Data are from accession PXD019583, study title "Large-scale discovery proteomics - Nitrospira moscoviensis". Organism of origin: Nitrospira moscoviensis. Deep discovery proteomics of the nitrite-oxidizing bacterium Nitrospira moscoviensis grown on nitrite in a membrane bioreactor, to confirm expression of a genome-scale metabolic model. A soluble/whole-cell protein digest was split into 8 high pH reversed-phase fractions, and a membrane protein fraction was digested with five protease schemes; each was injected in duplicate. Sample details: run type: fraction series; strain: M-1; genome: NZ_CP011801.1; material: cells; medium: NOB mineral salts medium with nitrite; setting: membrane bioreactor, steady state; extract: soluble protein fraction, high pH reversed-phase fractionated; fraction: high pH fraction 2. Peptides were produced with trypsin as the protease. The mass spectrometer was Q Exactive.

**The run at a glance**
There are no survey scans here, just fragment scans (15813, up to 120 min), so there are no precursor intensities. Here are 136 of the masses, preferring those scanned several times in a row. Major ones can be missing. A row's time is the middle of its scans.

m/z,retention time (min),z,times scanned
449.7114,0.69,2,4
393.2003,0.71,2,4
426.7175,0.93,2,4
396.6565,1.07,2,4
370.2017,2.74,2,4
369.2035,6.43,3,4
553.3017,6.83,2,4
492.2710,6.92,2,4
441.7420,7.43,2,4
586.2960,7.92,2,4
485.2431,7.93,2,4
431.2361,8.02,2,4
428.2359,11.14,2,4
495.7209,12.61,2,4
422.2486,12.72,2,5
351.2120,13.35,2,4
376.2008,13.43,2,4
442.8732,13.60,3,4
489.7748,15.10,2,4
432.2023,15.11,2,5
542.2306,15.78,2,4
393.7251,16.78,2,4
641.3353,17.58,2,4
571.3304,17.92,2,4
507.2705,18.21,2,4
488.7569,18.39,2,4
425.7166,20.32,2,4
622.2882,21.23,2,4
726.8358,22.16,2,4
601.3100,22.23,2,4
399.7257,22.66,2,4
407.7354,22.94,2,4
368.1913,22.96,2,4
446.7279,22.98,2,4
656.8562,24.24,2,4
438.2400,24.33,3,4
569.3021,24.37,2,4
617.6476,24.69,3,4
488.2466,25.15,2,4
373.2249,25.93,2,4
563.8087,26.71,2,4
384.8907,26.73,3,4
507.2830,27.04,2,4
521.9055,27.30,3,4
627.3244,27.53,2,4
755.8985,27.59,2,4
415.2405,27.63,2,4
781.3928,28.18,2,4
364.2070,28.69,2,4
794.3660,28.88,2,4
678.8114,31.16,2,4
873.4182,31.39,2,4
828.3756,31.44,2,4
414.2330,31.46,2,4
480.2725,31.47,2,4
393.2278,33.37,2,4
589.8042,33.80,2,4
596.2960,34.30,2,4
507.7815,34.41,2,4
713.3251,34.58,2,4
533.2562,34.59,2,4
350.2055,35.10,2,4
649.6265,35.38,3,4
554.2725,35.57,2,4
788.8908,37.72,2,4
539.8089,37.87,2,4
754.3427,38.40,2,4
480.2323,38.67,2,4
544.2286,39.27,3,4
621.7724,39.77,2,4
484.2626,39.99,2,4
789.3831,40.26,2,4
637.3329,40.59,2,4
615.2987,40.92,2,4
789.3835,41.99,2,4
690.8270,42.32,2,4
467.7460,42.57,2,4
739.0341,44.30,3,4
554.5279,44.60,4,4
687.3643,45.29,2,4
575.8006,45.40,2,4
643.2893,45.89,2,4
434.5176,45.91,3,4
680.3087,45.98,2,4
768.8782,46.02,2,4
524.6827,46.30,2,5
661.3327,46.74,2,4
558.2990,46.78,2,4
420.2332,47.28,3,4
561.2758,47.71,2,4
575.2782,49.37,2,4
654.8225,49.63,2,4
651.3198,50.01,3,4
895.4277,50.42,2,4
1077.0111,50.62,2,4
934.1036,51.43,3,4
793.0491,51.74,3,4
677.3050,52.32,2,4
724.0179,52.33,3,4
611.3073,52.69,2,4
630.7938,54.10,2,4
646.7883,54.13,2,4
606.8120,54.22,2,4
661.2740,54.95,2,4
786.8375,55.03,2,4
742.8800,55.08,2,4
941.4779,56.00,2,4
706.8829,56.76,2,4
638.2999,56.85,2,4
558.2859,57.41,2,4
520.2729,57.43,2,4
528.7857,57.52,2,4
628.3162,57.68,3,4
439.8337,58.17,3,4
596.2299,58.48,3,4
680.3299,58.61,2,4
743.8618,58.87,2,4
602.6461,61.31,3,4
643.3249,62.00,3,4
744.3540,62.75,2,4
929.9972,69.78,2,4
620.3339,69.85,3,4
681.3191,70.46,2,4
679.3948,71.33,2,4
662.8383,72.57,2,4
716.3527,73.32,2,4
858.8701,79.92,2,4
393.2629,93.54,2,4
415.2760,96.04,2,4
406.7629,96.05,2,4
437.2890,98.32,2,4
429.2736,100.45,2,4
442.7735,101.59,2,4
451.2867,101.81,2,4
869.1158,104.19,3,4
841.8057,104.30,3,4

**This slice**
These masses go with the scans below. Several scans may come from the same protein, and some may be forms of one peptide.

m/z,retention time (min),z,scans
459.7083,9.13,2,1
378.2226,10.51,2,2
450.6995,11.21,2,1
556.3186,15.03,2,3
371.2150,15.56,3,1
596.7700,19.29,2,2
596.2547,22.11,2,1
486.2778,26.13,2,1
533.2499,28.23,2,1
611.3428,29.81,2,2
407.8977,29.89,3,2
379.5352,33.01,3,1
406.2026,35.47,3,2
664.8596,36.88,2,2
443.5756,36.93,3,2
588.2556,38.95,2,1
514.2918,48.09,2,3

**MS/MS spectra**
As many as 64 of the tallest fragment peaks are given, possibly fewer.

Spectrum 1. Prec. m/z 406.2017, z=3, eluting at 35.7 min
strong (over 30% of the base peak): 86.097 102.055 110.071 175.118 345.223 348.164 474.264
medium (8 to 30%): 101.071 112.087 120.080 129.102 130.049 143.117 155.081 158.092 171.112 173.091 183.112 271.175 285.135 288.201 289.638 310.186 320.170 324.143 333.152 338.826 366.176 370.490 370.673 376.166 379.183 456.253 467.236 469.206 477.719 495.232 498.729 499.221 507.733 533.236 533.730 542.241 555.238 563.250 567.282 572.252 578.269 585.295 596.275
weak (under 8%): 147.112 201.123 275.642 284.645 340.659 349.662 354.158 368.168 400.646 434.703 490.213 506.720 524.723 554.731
Peptide call: EVHFTEEGLR
Posterior probability: 0.99
Protein: Glutathionylspermidine synthase pre-ATP-grasp-like domain-containing protein (NITMOv2_4077, A0A0K2GHR0)
Peak assignments: 175.12: y1 | 288.20: y2 | 345.22: y3 | 474.26: y4 | 366.18: b3 | 158.09: y1-NH3 | 271.18: y2-NH3 | 456.25: y4-H2O | 585.30: y5-H2O | 348.16: b3-H2O | 495.23: b4-H2O | 596.28: b5-H2O | 102.06: a1 | 201.12: a2 | 143.12: int(GL-CO) | 171.11: int(GL) | 285.14: int(HF) | 86.10: imm(L/I) | 110.07: imm(H) | 112.09: imm(R-NH3) | 120.08: imm(F)

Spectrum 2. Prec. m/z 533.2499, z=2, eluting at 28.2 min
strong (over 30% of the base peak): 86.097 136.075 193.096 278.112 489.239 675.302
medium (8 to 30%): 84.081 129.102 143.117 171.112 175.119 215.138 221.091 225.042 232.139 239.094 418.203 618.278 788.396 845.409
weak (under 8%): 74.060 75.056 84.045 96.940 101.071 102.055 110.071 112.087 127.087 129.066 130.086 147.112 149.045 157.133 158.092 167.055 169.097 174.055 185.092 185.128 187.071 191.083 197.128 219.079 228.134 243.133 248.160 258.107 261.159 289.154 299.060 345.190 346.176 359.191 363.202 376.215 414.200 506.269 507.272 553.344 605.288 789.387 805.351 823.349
Peptide call: GYGLGEAGEGR
Posterior probability: 0.99
Protein: Pyruvate dehydrogenase E1 component (pdhA, A0A0K2GIK6)
Peak assignments: 175.12: y1 | 232.14: y2 | 418.20: y4 | 489.24: y5 | 618.28: y6 | 675.30: y7 | 845.41: y9 | 221.09: b2 | 278.11: b3 | 158.09: y1-NH3 | 414.20: y9-H2O++ | 193.10: a2 | 101.07: int(AG-CO) | 129.07: int(AG) | 143.12: int(GL-CO) | 171.11: int(GL) | 187.07: int(GE) | 228.13: int(GLG) | 258.11: int(GEA) | 84.05: imm(E-H2O) | 86.10: imm(L/I) | 102.06: imm(E) | 112.09: imm(R-NH3) | 136.08: imm(Y)

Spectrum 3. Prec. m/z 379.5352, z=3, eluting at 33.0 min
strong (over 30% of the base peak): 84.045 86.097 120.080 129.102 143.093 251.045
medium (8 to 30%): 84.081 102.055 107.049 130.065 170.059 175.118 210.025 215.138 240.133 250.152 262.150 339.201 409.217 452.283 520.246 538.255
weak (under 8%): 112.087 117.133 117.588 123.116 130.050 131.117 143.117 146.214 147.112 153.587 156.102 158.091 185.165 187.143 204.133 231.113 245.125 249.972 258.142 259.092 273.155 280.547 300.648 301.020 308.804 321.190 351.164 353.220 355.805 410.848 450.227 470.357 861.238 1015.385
Peptide call: EKVLEEFSR
Posterior probability: 0.95
Protein: Sigma54 dependent transcriptional regulator (NITMOv2_4539, A0A0K2GIZ2)
Peak assignments: 175.12: y1 | 262.15: y2 | 409.22: y3 | 538.26: y4 | 258.14: b2 | 158.09: y1-NH3 | 245.13: y2-NH3 | 520.25: y4-H2O | 240.13: b2-H2O | 339.20: b3-H2O | 452.28: b4-H2O | 102.06: a1 | 84.05: imm(E-H2O) | 84.08: imm(K-NH3) | 86.10: imm(L/I) | 112.09: imm(R-NH3) | 120.08: imm(F)

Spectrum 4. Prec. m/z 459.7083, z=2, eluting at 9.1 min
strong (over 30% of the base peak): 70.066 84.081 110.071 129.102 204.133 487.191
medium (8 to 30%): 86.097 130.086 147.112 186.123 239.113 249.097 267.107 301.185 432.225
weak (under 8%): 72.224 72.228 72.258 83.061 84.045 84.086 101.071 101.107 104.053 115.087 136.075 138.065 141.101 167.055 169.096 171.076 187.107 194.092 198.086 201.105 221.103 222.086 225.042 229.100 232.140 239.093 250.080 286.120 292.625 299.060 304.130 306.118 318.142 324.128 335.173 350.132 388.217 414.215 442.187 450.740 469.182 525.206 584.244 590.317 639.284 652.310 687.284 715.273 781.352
Peptide call: HEGYPMGK
Posterior probability: 0.99
Protein: Uncharacterized protein (NITMOv2_3924, A0A0K2GHH2)
Peak assignments: 147.11: y1 | 204.13: y2 | 335.17: y3 | 432.23: y4 | 652.31: y6 | 781.35: y7 | 267.11: b2 | 324.13: b3 | 487.19: b4 | 584.24: b5 | 292.63: b5++ | 129.10: y1-H2O | 130.09: y1-NH3 | 186.12: y2-H2O | 187.11: y2-NH3 | 414.22: y4-H2O | 249.10: b2-H2O | 306.12: b3-H2O | 469.18: b4-H2O | 239.11: a2 | 201.11: int(PM-CO) | 229.10: int(PM) | 286.12: int(PMG) | 318.14: int(GYP) | 350.13: int(EGY) | 70.07: imm(P) | 84.05: imm(E-H2O) | 84.08: imm(K-NH3) | 101.11: imm(K) | 104.05: imm(M) | 110.07: imm(H) | 136.08: imm(Y)

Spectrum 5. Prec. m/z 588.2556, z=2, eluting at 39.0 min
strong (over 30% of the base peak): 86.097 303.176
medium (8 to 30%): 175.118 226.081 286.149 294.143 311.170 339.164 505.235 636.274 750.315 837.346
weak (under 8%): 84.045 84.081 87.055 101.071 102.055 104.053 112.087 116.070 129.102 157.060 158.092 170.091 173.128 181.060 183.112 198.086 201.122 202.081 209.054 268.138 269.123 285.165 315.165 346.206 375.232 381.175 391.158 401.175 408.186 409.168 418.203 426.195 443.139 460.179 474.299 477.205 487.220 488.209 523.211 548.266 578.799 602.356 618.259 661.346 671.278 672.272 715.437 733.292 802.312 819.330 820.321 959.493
Peptide call: (pyro)-QNLSNMSDQR
Posterior probability: 0.99
Protein: Uncharacterized protein (NITMOv2_3924, A0A0K2GHH2)
Peak assignments: 175.12: y1 | 303.18: y2 | 418.20: y3 | 505.24: y4 | 636.27: y5 | 750.32: y6 | 837.35: y7 | 226.08: b2 | 339.16: b3 | 426.20: b4 | 671.28: b6 | 158.09: y1-NH3 | 285.17: y2-H2O | 286.15: y2-NH3 | 401.18: y3-NH3 | 487.22: y4-H2O | 488.21: y4-NH3 | 618.26: y5-H2O | 733.29: y6-NH3 | 819.33: y7-H2O | 820.32: y7-NH3 | 209.05: b2-NH3 | 408.19: b4-H2O | 409.17: b4-NH3 | 523.21: b5-NH3 | 84.05: a1 | 198.09: a2 | 311.17: a3 | 173.13: int(LS-CO) | 183.11: int(LS-H2O) | 201.12: int(LS) | 202.08: int(SN) | 315.17: int(NLS) | 86.10: imm(L/I) | 87.06: imm(N) | 101.07: imm(Q) | 104.05: imm(M) | 112.09: imm(R-NH3)

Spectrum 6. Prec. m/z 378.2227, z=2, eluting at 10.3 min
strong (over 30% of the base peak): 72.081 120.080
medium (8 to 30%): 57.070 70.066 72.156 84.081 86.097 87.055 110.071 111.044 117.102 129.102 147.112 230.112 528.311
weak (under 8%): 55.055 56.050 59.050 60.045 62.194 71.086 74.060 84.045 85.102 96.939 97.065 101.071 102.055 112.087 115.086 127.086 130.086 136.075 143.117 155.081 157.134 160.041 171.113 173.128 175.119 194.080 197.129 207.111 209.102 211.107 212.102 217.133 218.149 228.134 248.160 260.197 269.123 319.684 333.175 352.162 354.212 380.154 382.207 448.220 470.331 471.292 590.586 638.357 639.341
Peptide call: VQGPNIK
Posterior probability: 0.95
Protein: Uncharacterized protein (NITMOv2_3924, A0A0K2GHH2)
Peak assignments: 147.11: y1 | 260.20: y2 | 471.29: y4 | 528.31: y5 | 228.13: b2 | 382.21: b4 | 129.10: y1-H2O | 130.09: y1-NH3 | 639.34: y6-NH3 | 211.11: b2-NH3 | 354.21: a4 | 127.09: int(GP-CO) | 155.08: int(GP) | 212.10: int(PN) | 269.12: int(GPN) | 70.07: imm(P) | 72.08: imm(V) | 84.05: imm(Q-NH3) | 84.08: imm(K-NH3) | 86.10: imm(L/I) | 87.06: imm(N) | 101.07: imm(Q)

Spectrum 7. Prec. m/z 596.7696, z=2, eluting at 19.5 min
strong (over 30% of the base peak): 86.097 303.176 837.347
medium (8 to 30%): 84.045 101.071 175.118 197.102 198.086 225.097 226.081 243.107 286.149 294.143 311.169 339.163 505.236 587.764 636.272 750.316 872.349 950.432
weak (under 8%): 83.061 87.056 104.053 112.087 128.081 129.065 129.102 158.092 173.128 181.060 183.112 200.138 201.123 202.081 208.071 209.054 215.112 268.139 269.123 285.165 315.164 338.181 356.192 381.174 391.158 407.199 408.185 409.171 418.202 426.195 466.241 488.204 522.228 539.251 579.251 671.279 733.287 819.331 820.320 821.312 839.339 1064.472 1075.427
Compared with scan 5, this peptide measures about 17.03 Da heavier. The peaks in common include scan 5's y1, y2, y3, y4, y5, y6 and y7. Moved by the same mass: scan 5's b2 to 243.11, b3 to 356.19.
Peptide call: QNLSNMSDQR
Posterior probability: 0.99
Protein: Uncharacterized protein (NITMOv2_3924, A0A0K2GHH2)
Peak assignments: 175.12: y1 | 303.18: y2 | 418.20: y3 | 505.24: y4 | 636.27: y5 | 750.32: y6 | 837.35: y7 | 950.43: y8 | 1064.47: y9 | 243.11: b2 | 356.19: b3 | 158.09: y1-NH3 | 285.17: y2-H2O | 286.15: y2-NH3 | 488.20: y4-NH3 | 733.29: y6-NH3 | 819.33: y7-H2O | 820.32: y7-NH3 | 225.10: b2-H2O | 226.08: b2-NH3 | 338.18: b3-H2O | 339.16: b3-NH3 | 426.20: b4-NH3 | 539.25: b5-H2O | 671.28: b6-NH3 | 872.35: b8-H2O | 101.07: a1 | 215.11: a2 | 587.76: precursor-H2O++ | 173.13: int(LS-CO) | 183.11: int(LS-H2O) | 201.12: int(LS) | 202.08: int(SN) | 315.16: int(NLS) | 84.05: imm(Q-NH3) | 86.10: imm(L/I) | 87.06: imm(N) | 104.05: imm(M) | 112.09: imm(R-NH3)

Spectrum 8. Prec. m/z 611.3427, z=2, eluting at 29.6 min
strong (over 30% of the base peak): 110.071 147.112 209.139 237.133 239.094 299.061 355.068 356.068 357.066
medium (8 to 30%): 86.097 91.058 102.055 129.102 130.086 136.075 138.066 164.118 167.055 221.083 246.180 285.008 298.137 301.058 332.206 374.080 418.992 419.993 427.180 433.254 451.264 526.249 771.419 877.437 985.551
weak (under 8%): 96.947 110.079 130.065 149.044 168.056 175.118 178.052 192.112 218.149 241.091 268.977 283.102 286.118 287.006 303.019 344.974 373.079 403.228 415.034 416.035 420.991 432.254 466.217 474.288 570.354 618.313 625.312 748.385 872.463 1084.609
Peptide call: HVLTPAEEVVK
Posterior probability: 0.99
Protein: DUF465 domain-containing protein (NITMOv2_1470, A0A0K2GBD3)
Peak assignments: 147.11: y1 | 246.18: y2 | 474.29: y4 | 771.42: y7 | 872.46: y8 | 985.55: y9 | 1084.61: y10 | 237.13: b2 | 451.26: b4 | 748.39: b7 | 877.44: b8 | 129.10: y1-H2O | 130.09: y1-NH3 | 332.21: b3-H2O | 433.25: b4-H2O | 209.14: a2 | 298.14: int(PAE) | 427.18: int(PAEE) | 526.25: int(PAEEV) | 625.31: int(PAEEVV) | 86.10: imm(L/I) | 102.06: imm(E) | 110.07: imm(H)

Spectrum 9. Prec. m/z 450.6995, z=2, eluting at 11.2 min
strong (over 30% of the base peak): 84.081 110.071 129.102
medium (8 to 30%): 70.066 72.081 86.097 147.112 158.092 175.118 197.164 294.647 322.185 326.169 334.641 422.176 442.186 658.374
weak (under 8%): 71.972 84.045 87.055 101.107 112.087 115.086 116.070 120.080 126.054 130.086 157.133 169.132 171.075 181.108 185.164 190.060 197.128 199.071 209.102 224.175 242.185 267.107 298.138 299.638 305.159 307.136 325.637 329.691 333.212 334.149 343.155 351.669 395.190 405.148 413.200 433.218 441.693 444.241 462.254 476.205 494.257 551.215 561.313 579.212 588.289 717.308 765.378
Peptide call: (pyro)-QSNHEFR
Posterior probability: 0.99
Protein: DUF465 domain-containing protein (NITMOv2_1470, A0A0K2GBD3)
Peak assignments: 175.12: y1 | 322.19: y2 | 588.29: y4 | 294.65: y4++ | 351.67: y5++ | 199.07: b2 | 579.21: b5 | 158.09: y1-NH3 | 305.16: y2-NH3 | 433.22: y3-H2O | 343.16: y5-NH3++ | 84.05: a1 | 171.08: a2 | 551.22: a5 | 441.69: precursor-H2O++ | 442.19: precursor-NH3++ | 87.06: imm(N) | 110.07: imm(H) | 112.09: imm(R-NH3) | 120.08: imm(F)

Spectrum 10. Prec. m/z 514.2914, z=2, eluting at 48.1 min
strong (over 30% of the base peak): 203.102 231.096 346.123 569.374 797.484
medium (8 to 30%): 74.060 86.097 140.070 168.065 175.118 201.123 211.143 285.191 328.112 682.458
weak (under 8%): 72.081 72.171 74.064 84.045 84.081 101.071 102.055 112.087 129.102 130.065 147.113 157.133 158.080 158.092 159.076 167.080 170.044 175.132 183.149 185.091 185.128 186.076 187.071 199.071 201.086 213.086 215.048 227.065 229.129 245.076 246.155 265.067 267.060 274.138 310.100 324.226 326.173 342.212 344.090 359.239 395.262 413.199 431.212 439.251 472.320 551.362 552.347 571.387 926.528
Peptide call: TEDIPLIAR
Posterior probability: 0.99
Protein: Sigma54 dependent transcriptional regulator (NITMOv2_4539, A0A0K2GIZ2)
Peak assignments: 175.12: y1 | 246.16: y2 | 359.24: y3 | 472.32: y4 | 569.37: y5 | 285.19: y5++ | 682.46: y6 | 797.48: y7 | 926.53: y8 | 231.10: b2 | 346.12: b3 | 158.09: y1-NH3 | 229.13: y2-NH3 | 342.21: y3-NH3 | 552.35: y5-NH3 | 213.09: b2-H2O | 328.11: b3-H2O | 74.06: a1 | 203.10: a2 | 157.13: int(IA-CO) | 183.15: int(IP-CO) | 185.13: int(IA) | 211.14: int(IP) | 227.07: int(ED-H2O) | 245.08: int(ED) | 324.23: int(IPL) | 395.26: int(PLIA) | 439.25: int(DIPL) | 84.05: imm(E-H2O) | 86.10: imm(L/I) | 102.06: imm(E) | 112.09: imm(R-NH3)

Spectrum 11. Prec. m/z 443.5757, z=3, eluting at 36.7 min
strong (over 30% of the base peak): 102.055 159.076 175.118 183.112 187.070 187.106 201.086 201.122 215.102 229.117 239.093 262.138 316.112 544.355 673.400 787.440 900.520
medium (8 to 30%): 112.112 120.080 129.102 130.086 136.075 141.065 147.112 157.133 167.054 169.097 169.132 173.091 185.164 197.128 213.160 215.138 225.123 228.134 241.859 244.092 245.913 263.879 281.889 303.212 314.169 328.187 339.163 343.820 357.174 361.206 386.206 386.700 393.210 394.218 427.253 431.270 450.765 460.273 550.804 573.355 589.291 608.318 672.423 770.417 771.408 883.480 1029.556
Peptide call: LDAELNELQKR
Posterior probability: 0.99
Protein: DUF465 domain-containing protein (NITMOv2_1470, A0A0K2GBD3)
Peak assignments: 175.12: y1 | 303.21: y2 | 431.27: y3 | 544.36: y4 | 673.40: y5 | 787.44: y6 | 394.22: y6++ | 900.52: y7 | 450.77: y7++ | 1029.56: y8 | 550.80: y9++ | 608.32: y10++ | 229.12: b2 | 770.42: y6-NH3 | 201.12: a2 | 314.17: int(AEL) | 316.11: int(DAE) | 339.16: int(ELN-H2O) | 357.17: int(ELN) | 102.06: imm(E)

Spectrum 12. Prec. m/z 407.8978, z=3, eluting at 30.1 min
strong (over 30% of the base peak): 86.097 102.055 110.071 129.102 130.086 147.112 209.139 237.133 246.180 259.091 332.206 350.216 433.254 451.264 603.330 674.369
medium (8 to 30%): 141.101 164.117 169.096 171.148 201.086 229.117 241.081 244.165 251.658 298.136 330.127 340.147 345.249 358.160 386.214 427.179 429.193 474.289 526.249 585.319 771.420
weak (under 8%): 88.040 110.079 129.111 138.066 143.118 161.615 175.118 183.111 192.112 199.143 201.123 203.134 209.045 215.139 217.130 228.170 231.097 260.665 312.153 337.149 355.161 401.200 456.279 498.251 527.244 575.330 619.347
The same neutral mass as scan 8, at another charge. Recurring here: that scan's b2, b4, y1, y2, y4 and y7.
Peptide call: HVLTPAEEVVK
Posterior probability: 0.99
Protein: DUF465 domain-containing protein (NITMOv2_1470, A0A0K2GBD3)
Peak assignments: 147.11: y1 | 246.18: y2 | 345.25: y3 | 474.29: y4 | 603.33: y5 | 674.37: y6 | 771.42: y7 | 386.21: y7++ | 237.13: b2 | 350.22: b3 | 451.26: b4 | 619.35: b6 | 129.10: y1-H2O | 130.09: y1-NH3 | 228.17: y2-H2O | 456.28: y4-H2O | 585.32: y5-H2O | 332.21: b3-H2O | 433.25: b4-H2O | 217.13: b4-H2O++ | 209.14: a2 | 141.10: int(PA-CO) | 169.10: int(PA) | 171.15: int(VV-CO) | 199.14: int(VV) | 201.09: int(AE) | 201.12: int(EV-CO) | 215.14: int(LT) | 229.12: int(EV) | 231.10: int(EE-CO) | 241.08: int(EE-H2O) | 259.09: int(EE) | 298.14: int(PAE) | 330.13: int(AEE) | 340.15: int(EEV-H2O) | 358.16: int(EEV) | 427.18: int(PAEE) | 429.19: int(AEEV) | 526.25: int(PAEEV) | 86.10: imm(L/I) | 102.06: imm(E) | 110.07: imm(H)

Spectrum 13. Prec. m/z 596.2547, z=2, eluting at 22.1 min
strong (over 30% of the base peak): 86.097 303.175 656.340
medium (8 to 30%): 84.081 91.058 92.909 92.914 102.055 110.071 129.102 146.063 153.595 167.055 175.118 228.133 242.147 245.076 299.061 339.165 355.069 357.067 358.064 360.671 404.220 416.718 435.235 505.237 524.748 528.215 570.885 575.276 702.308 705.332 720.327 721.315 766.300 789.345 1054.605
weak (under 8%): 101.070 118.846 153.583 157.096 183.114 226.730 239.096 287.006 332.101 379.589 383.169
Compared with scan 5, this peptide measures about 16.00 Da heavier. The peaks in common include scan 5's b3, y1, y2 and y4.
Peptide call: (pyro)-QNLSNM(ox)SDQR
Posterior probability: 0.99
Protein: Uncharacterized protein (NITMOv2_3924, A0A0K2GHH2)
Peak assignments: 175.12: y1 | 303.18: y2 | 505.24: y4 | 339.17: b3 | 702.31: y6-CH4SO | 789.35: y7-CH4SO | 86.10: imm(L/I) | 101.07: imm(Q)

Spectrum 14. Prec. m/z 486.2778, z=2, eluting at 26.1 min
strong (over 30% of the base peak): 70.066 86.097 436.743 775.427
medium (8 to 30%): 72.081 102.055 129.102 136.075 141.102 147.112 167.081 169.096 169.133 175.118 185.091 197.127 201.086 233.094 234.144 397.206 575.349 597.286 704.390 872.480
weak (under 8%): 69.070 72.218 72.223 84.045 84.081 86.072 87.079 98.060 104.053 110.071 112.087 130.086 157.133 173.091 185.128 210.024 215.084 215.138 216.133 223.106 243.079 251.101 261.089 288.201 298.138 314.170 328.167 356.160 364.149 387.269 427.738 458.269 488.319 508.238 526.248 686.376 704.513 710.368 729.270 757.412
Peptide call: VPAESTVLR
Posterior probability: 0.99
Protein: DUF3422 domain-containing protein (NITMOv2_3590, A0A0K2GH96)
Peak assignments: 175.12: y1 | 288.20: y2 | 387.27: y3 | 488.32: y4 | 575.35: y5 | 704.39: y6 | 775.43: y7 | 872.48: y8 | 436.74: y8++ | 197.13: b2 | 397.21: b4 | 686.38: y6-H2O | 757.41: y7-H2O | 427.74: y8-H2O++ | 169.13: a2 | 141.10: int(PA-CO) | 169.10: int(PA) | 173.09: int(AE-CO) | 201.09: int(AE) | 298.14: int(PAE) | 70.07: imm(P) | 72.08: imm(V) | 84.05: imm(E-H2O) | 86.10: imm(L/I) | 102.06: imm(E) | 112.09: imm(R-NH3)

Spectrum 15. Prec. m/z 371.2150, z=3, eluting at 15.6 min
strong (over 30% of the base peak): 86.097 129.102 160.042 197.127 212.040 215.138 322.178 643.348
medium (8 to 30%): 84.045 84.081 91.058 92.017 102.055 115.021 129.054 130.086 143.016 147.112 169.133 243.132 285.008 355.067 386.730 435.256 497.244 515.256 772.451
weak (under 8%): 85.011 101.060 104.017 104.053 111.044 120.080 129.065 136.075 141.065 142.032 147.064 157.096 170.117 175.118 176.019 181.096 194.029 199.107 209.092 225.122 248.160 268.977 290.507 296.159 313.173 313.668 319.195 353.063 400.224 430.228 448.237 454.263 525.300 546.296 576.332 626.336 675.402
Peptide call: IEPPVKEATK
Posterior probability: 0.99
Protein: Uncharacterized protein (NITMOv2_3924, A0A0K2GHH2)
Peak assignments: 147.11: y1 | 248.16: y2 | 319.20: y3 | 448.24: y4 | 576.33: y5 | 675.40: y6 | 772.45: y7 | 386.73: y7++ | 435.26: y8++ | 290.51: y8+++ | 243.13: b2 | 129.10: y1-H2O | 130.09: y1-NH3 | 430.23: y4-H2O | 225.12: b2-H2O | 322.18: b3-H2O | 215.14: a2 | 454.26: int(PVKE) | 525.30: int(PVKEA) | 84.05: imm(E-H2O) | 84.08: imm(K-NH3) | 86.10: imm(L/I) | 102.06: imm(E)

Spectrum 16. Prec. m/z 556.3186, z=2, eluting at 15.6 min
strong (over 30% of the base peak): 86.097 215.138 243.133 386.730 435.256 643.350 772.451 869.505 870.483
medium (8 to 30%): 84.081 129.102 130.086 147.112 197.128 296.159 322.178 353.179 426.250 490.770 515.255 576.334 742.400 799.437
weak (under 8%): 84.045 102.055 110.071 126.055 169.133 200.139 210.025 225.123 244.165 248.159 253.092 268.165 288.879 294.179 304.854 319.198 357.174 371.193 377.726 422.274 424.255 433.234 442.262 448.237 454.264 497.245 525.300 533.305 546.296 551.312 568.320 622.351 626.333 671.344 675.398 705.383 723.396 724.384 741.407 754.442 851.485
Same neutral mass as scan 15, in a different charge state and at about the same time. The peaks in common include that scan's y2, y3, y4, y5, y6, y7, y7++ and y8++.
Peptide call: IEPPVKEATK
Posterior probability: 0.99
Protein: Uncharacterized protein (NITMOv2_3924, A0A0K2GHH2)
Peak assignments: 147.11: y1 | 248.16: y2 | 319.20: y3 | 448.24: y4 | 576.33: y5 | 675.40: y6 | 772.45: y7 | 386.73: y7++ | 869.51: y8 | 435.26: y8++ | 243.13: b2 | 129.10: y1-H2O | 130.09: y1-NH3 | 754.44: y7-H2O | 377.73: y7-H2O++ | 426.25: y8-H2O++ | 490.77: y9-H2O++ | 225.12: b2-H2O | 322.18: b3-H2O | 215.14: a2 | 169.13: int(PV-CO) | 197.13: int(PV) | 294.18: int(PPV) | 422.27: int(PPVK) | 454.26: int(PVKE) | 525.30: int(PVKEA) | 551.31: int(PPVKE) | 622.35: int(PPVKEA) | 84.05: imm(E-H2O) | 84.08: imm(K-NH3) | 86.10: imm(L/I) | 102.06: imm(E)
Likely co-fragmented peptide: ELAGVPARGDK [z=2] - 371.19: b4 | 546.30: y5 | 643.35: y6 | 799.44: y8

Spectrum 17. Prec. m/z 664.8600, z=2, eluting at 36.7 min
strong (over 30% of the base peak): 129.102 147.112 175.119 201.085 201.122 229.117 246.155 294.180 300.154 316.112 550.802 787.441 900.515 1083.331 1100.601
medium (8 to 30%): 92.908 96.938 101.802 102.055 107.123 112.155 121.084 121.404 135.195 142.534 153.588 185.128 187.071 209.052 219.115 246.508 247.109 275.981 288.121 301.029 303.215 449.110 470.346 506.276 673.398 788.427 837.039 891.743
Same neutral mass as scan 11, in a different charge state and at about the same time. Shared peaks include that scan's b2, y1, y2, y5, y6, y7 and y9++.
Peptide call: LDAELNELQKR
Posterior probability: 0.99
Protein: DUF465 domain-containing protein (NITMOv2_1470, A0A0K2GBD3)
Peak assignments: 175.12: y1 | 303.22: y2 | 673.40: y5 | 787.44: y6 | 900.52: y7 | 1100.60: y9 | 550.80: y9++ | 229.12: b2 | 300.15: b3 | 506.28: y8-H2O++ | 201.12: a2 | 316.11: int(DAE) | 102.06: imm(E)

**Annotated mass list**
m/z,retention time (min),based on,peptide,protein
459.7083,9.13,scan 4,HEGYPMGK,Uncharacterized protein (A0A0K2GHH2)
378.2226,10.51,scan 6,VQGPNIK,Uncharacterized protein (A0A0K2GHH2)
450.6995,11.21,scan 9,(pyro)-QSNHEFR,DUF465 domain-containing protein (A0A0K2GBD3)
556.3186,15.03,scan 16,IEPPVKEATK,Uncharacterized protein (A0A0K2GHH2)
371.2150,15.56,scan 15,IEPPVKEATK,Uncharacterized protein (A0A0K2GHH2)
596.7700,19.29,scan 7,QNLSNMSDQR,Uncharacterized protein (A0A0K2GHH2)
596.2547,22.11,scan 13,(pyro)-QNLSNM(ox)SDQR,Uncharacterized protein (A0A0K2GHH2)
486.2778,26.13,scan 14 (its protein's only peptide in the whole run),VPAESTVLR,DUF3422 domain-containing protein (A0A0K2GH96) (rests on one peptide)
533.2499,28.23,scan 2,GYGLGEAGEGR,pdhA
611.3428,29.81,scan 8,HVLTPAEEVVK,DUF465 domain-containing protein (A0A0K2GBD3)
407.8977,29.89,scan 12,HVLTPAEEVVK,DUF465 domain-containing protein (A0A0K2GBD3)
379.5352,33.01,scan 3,EKVLEEFSR,Sigma54 dependent transcriptional regulator (A0A0K2GIZ2)
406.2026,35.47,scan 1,EVHFTEEGLR,Glutathionylspermidine synthase pre-ATP-grasp-like domain-containing protein (A0A0K2GHR0)
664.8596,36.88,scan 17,LDAELNELQKR,DUF465 domain-containing protein (A0A0K2GBD3)
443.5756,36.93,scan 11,LDAELNELQKR,DUF465 domain-containing protein (A0A0K2GBD3)
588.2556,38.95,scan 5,(pyro)-QNLSNMSDQR,Uncharacterized protein (A0A0K2GHH2)
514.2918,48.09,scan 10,TEDIPLIAR,Sigma54 dependent transcriptional regulator (A0A0K2GIZ2)

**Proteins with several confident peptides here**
- Scans 3 and 10: 2 peptides of Sigma54 dependent transcriptional regulator (NITMOv2_4539, A0A0K2GIZ2). These scans cover residues 329-337 and 422-430 of its 472 residues.
- Scans 4, 5, 6, 7, 13, 15 and 16: 4 peptides of Uncharacterized protein (NITMOv2_3924, A0A0K2GHH2). These scans cover residues 31-38, 76-85 and 98-114 of its 120 residues.
- Scans 8, 9, 11, 12 and 17: 3 peptides of DUF465 domain-containing protein (NITMOv2_1470, A0A0K2GBD3). These scans cover residues 13-19 and 28-49 of its 80 residues.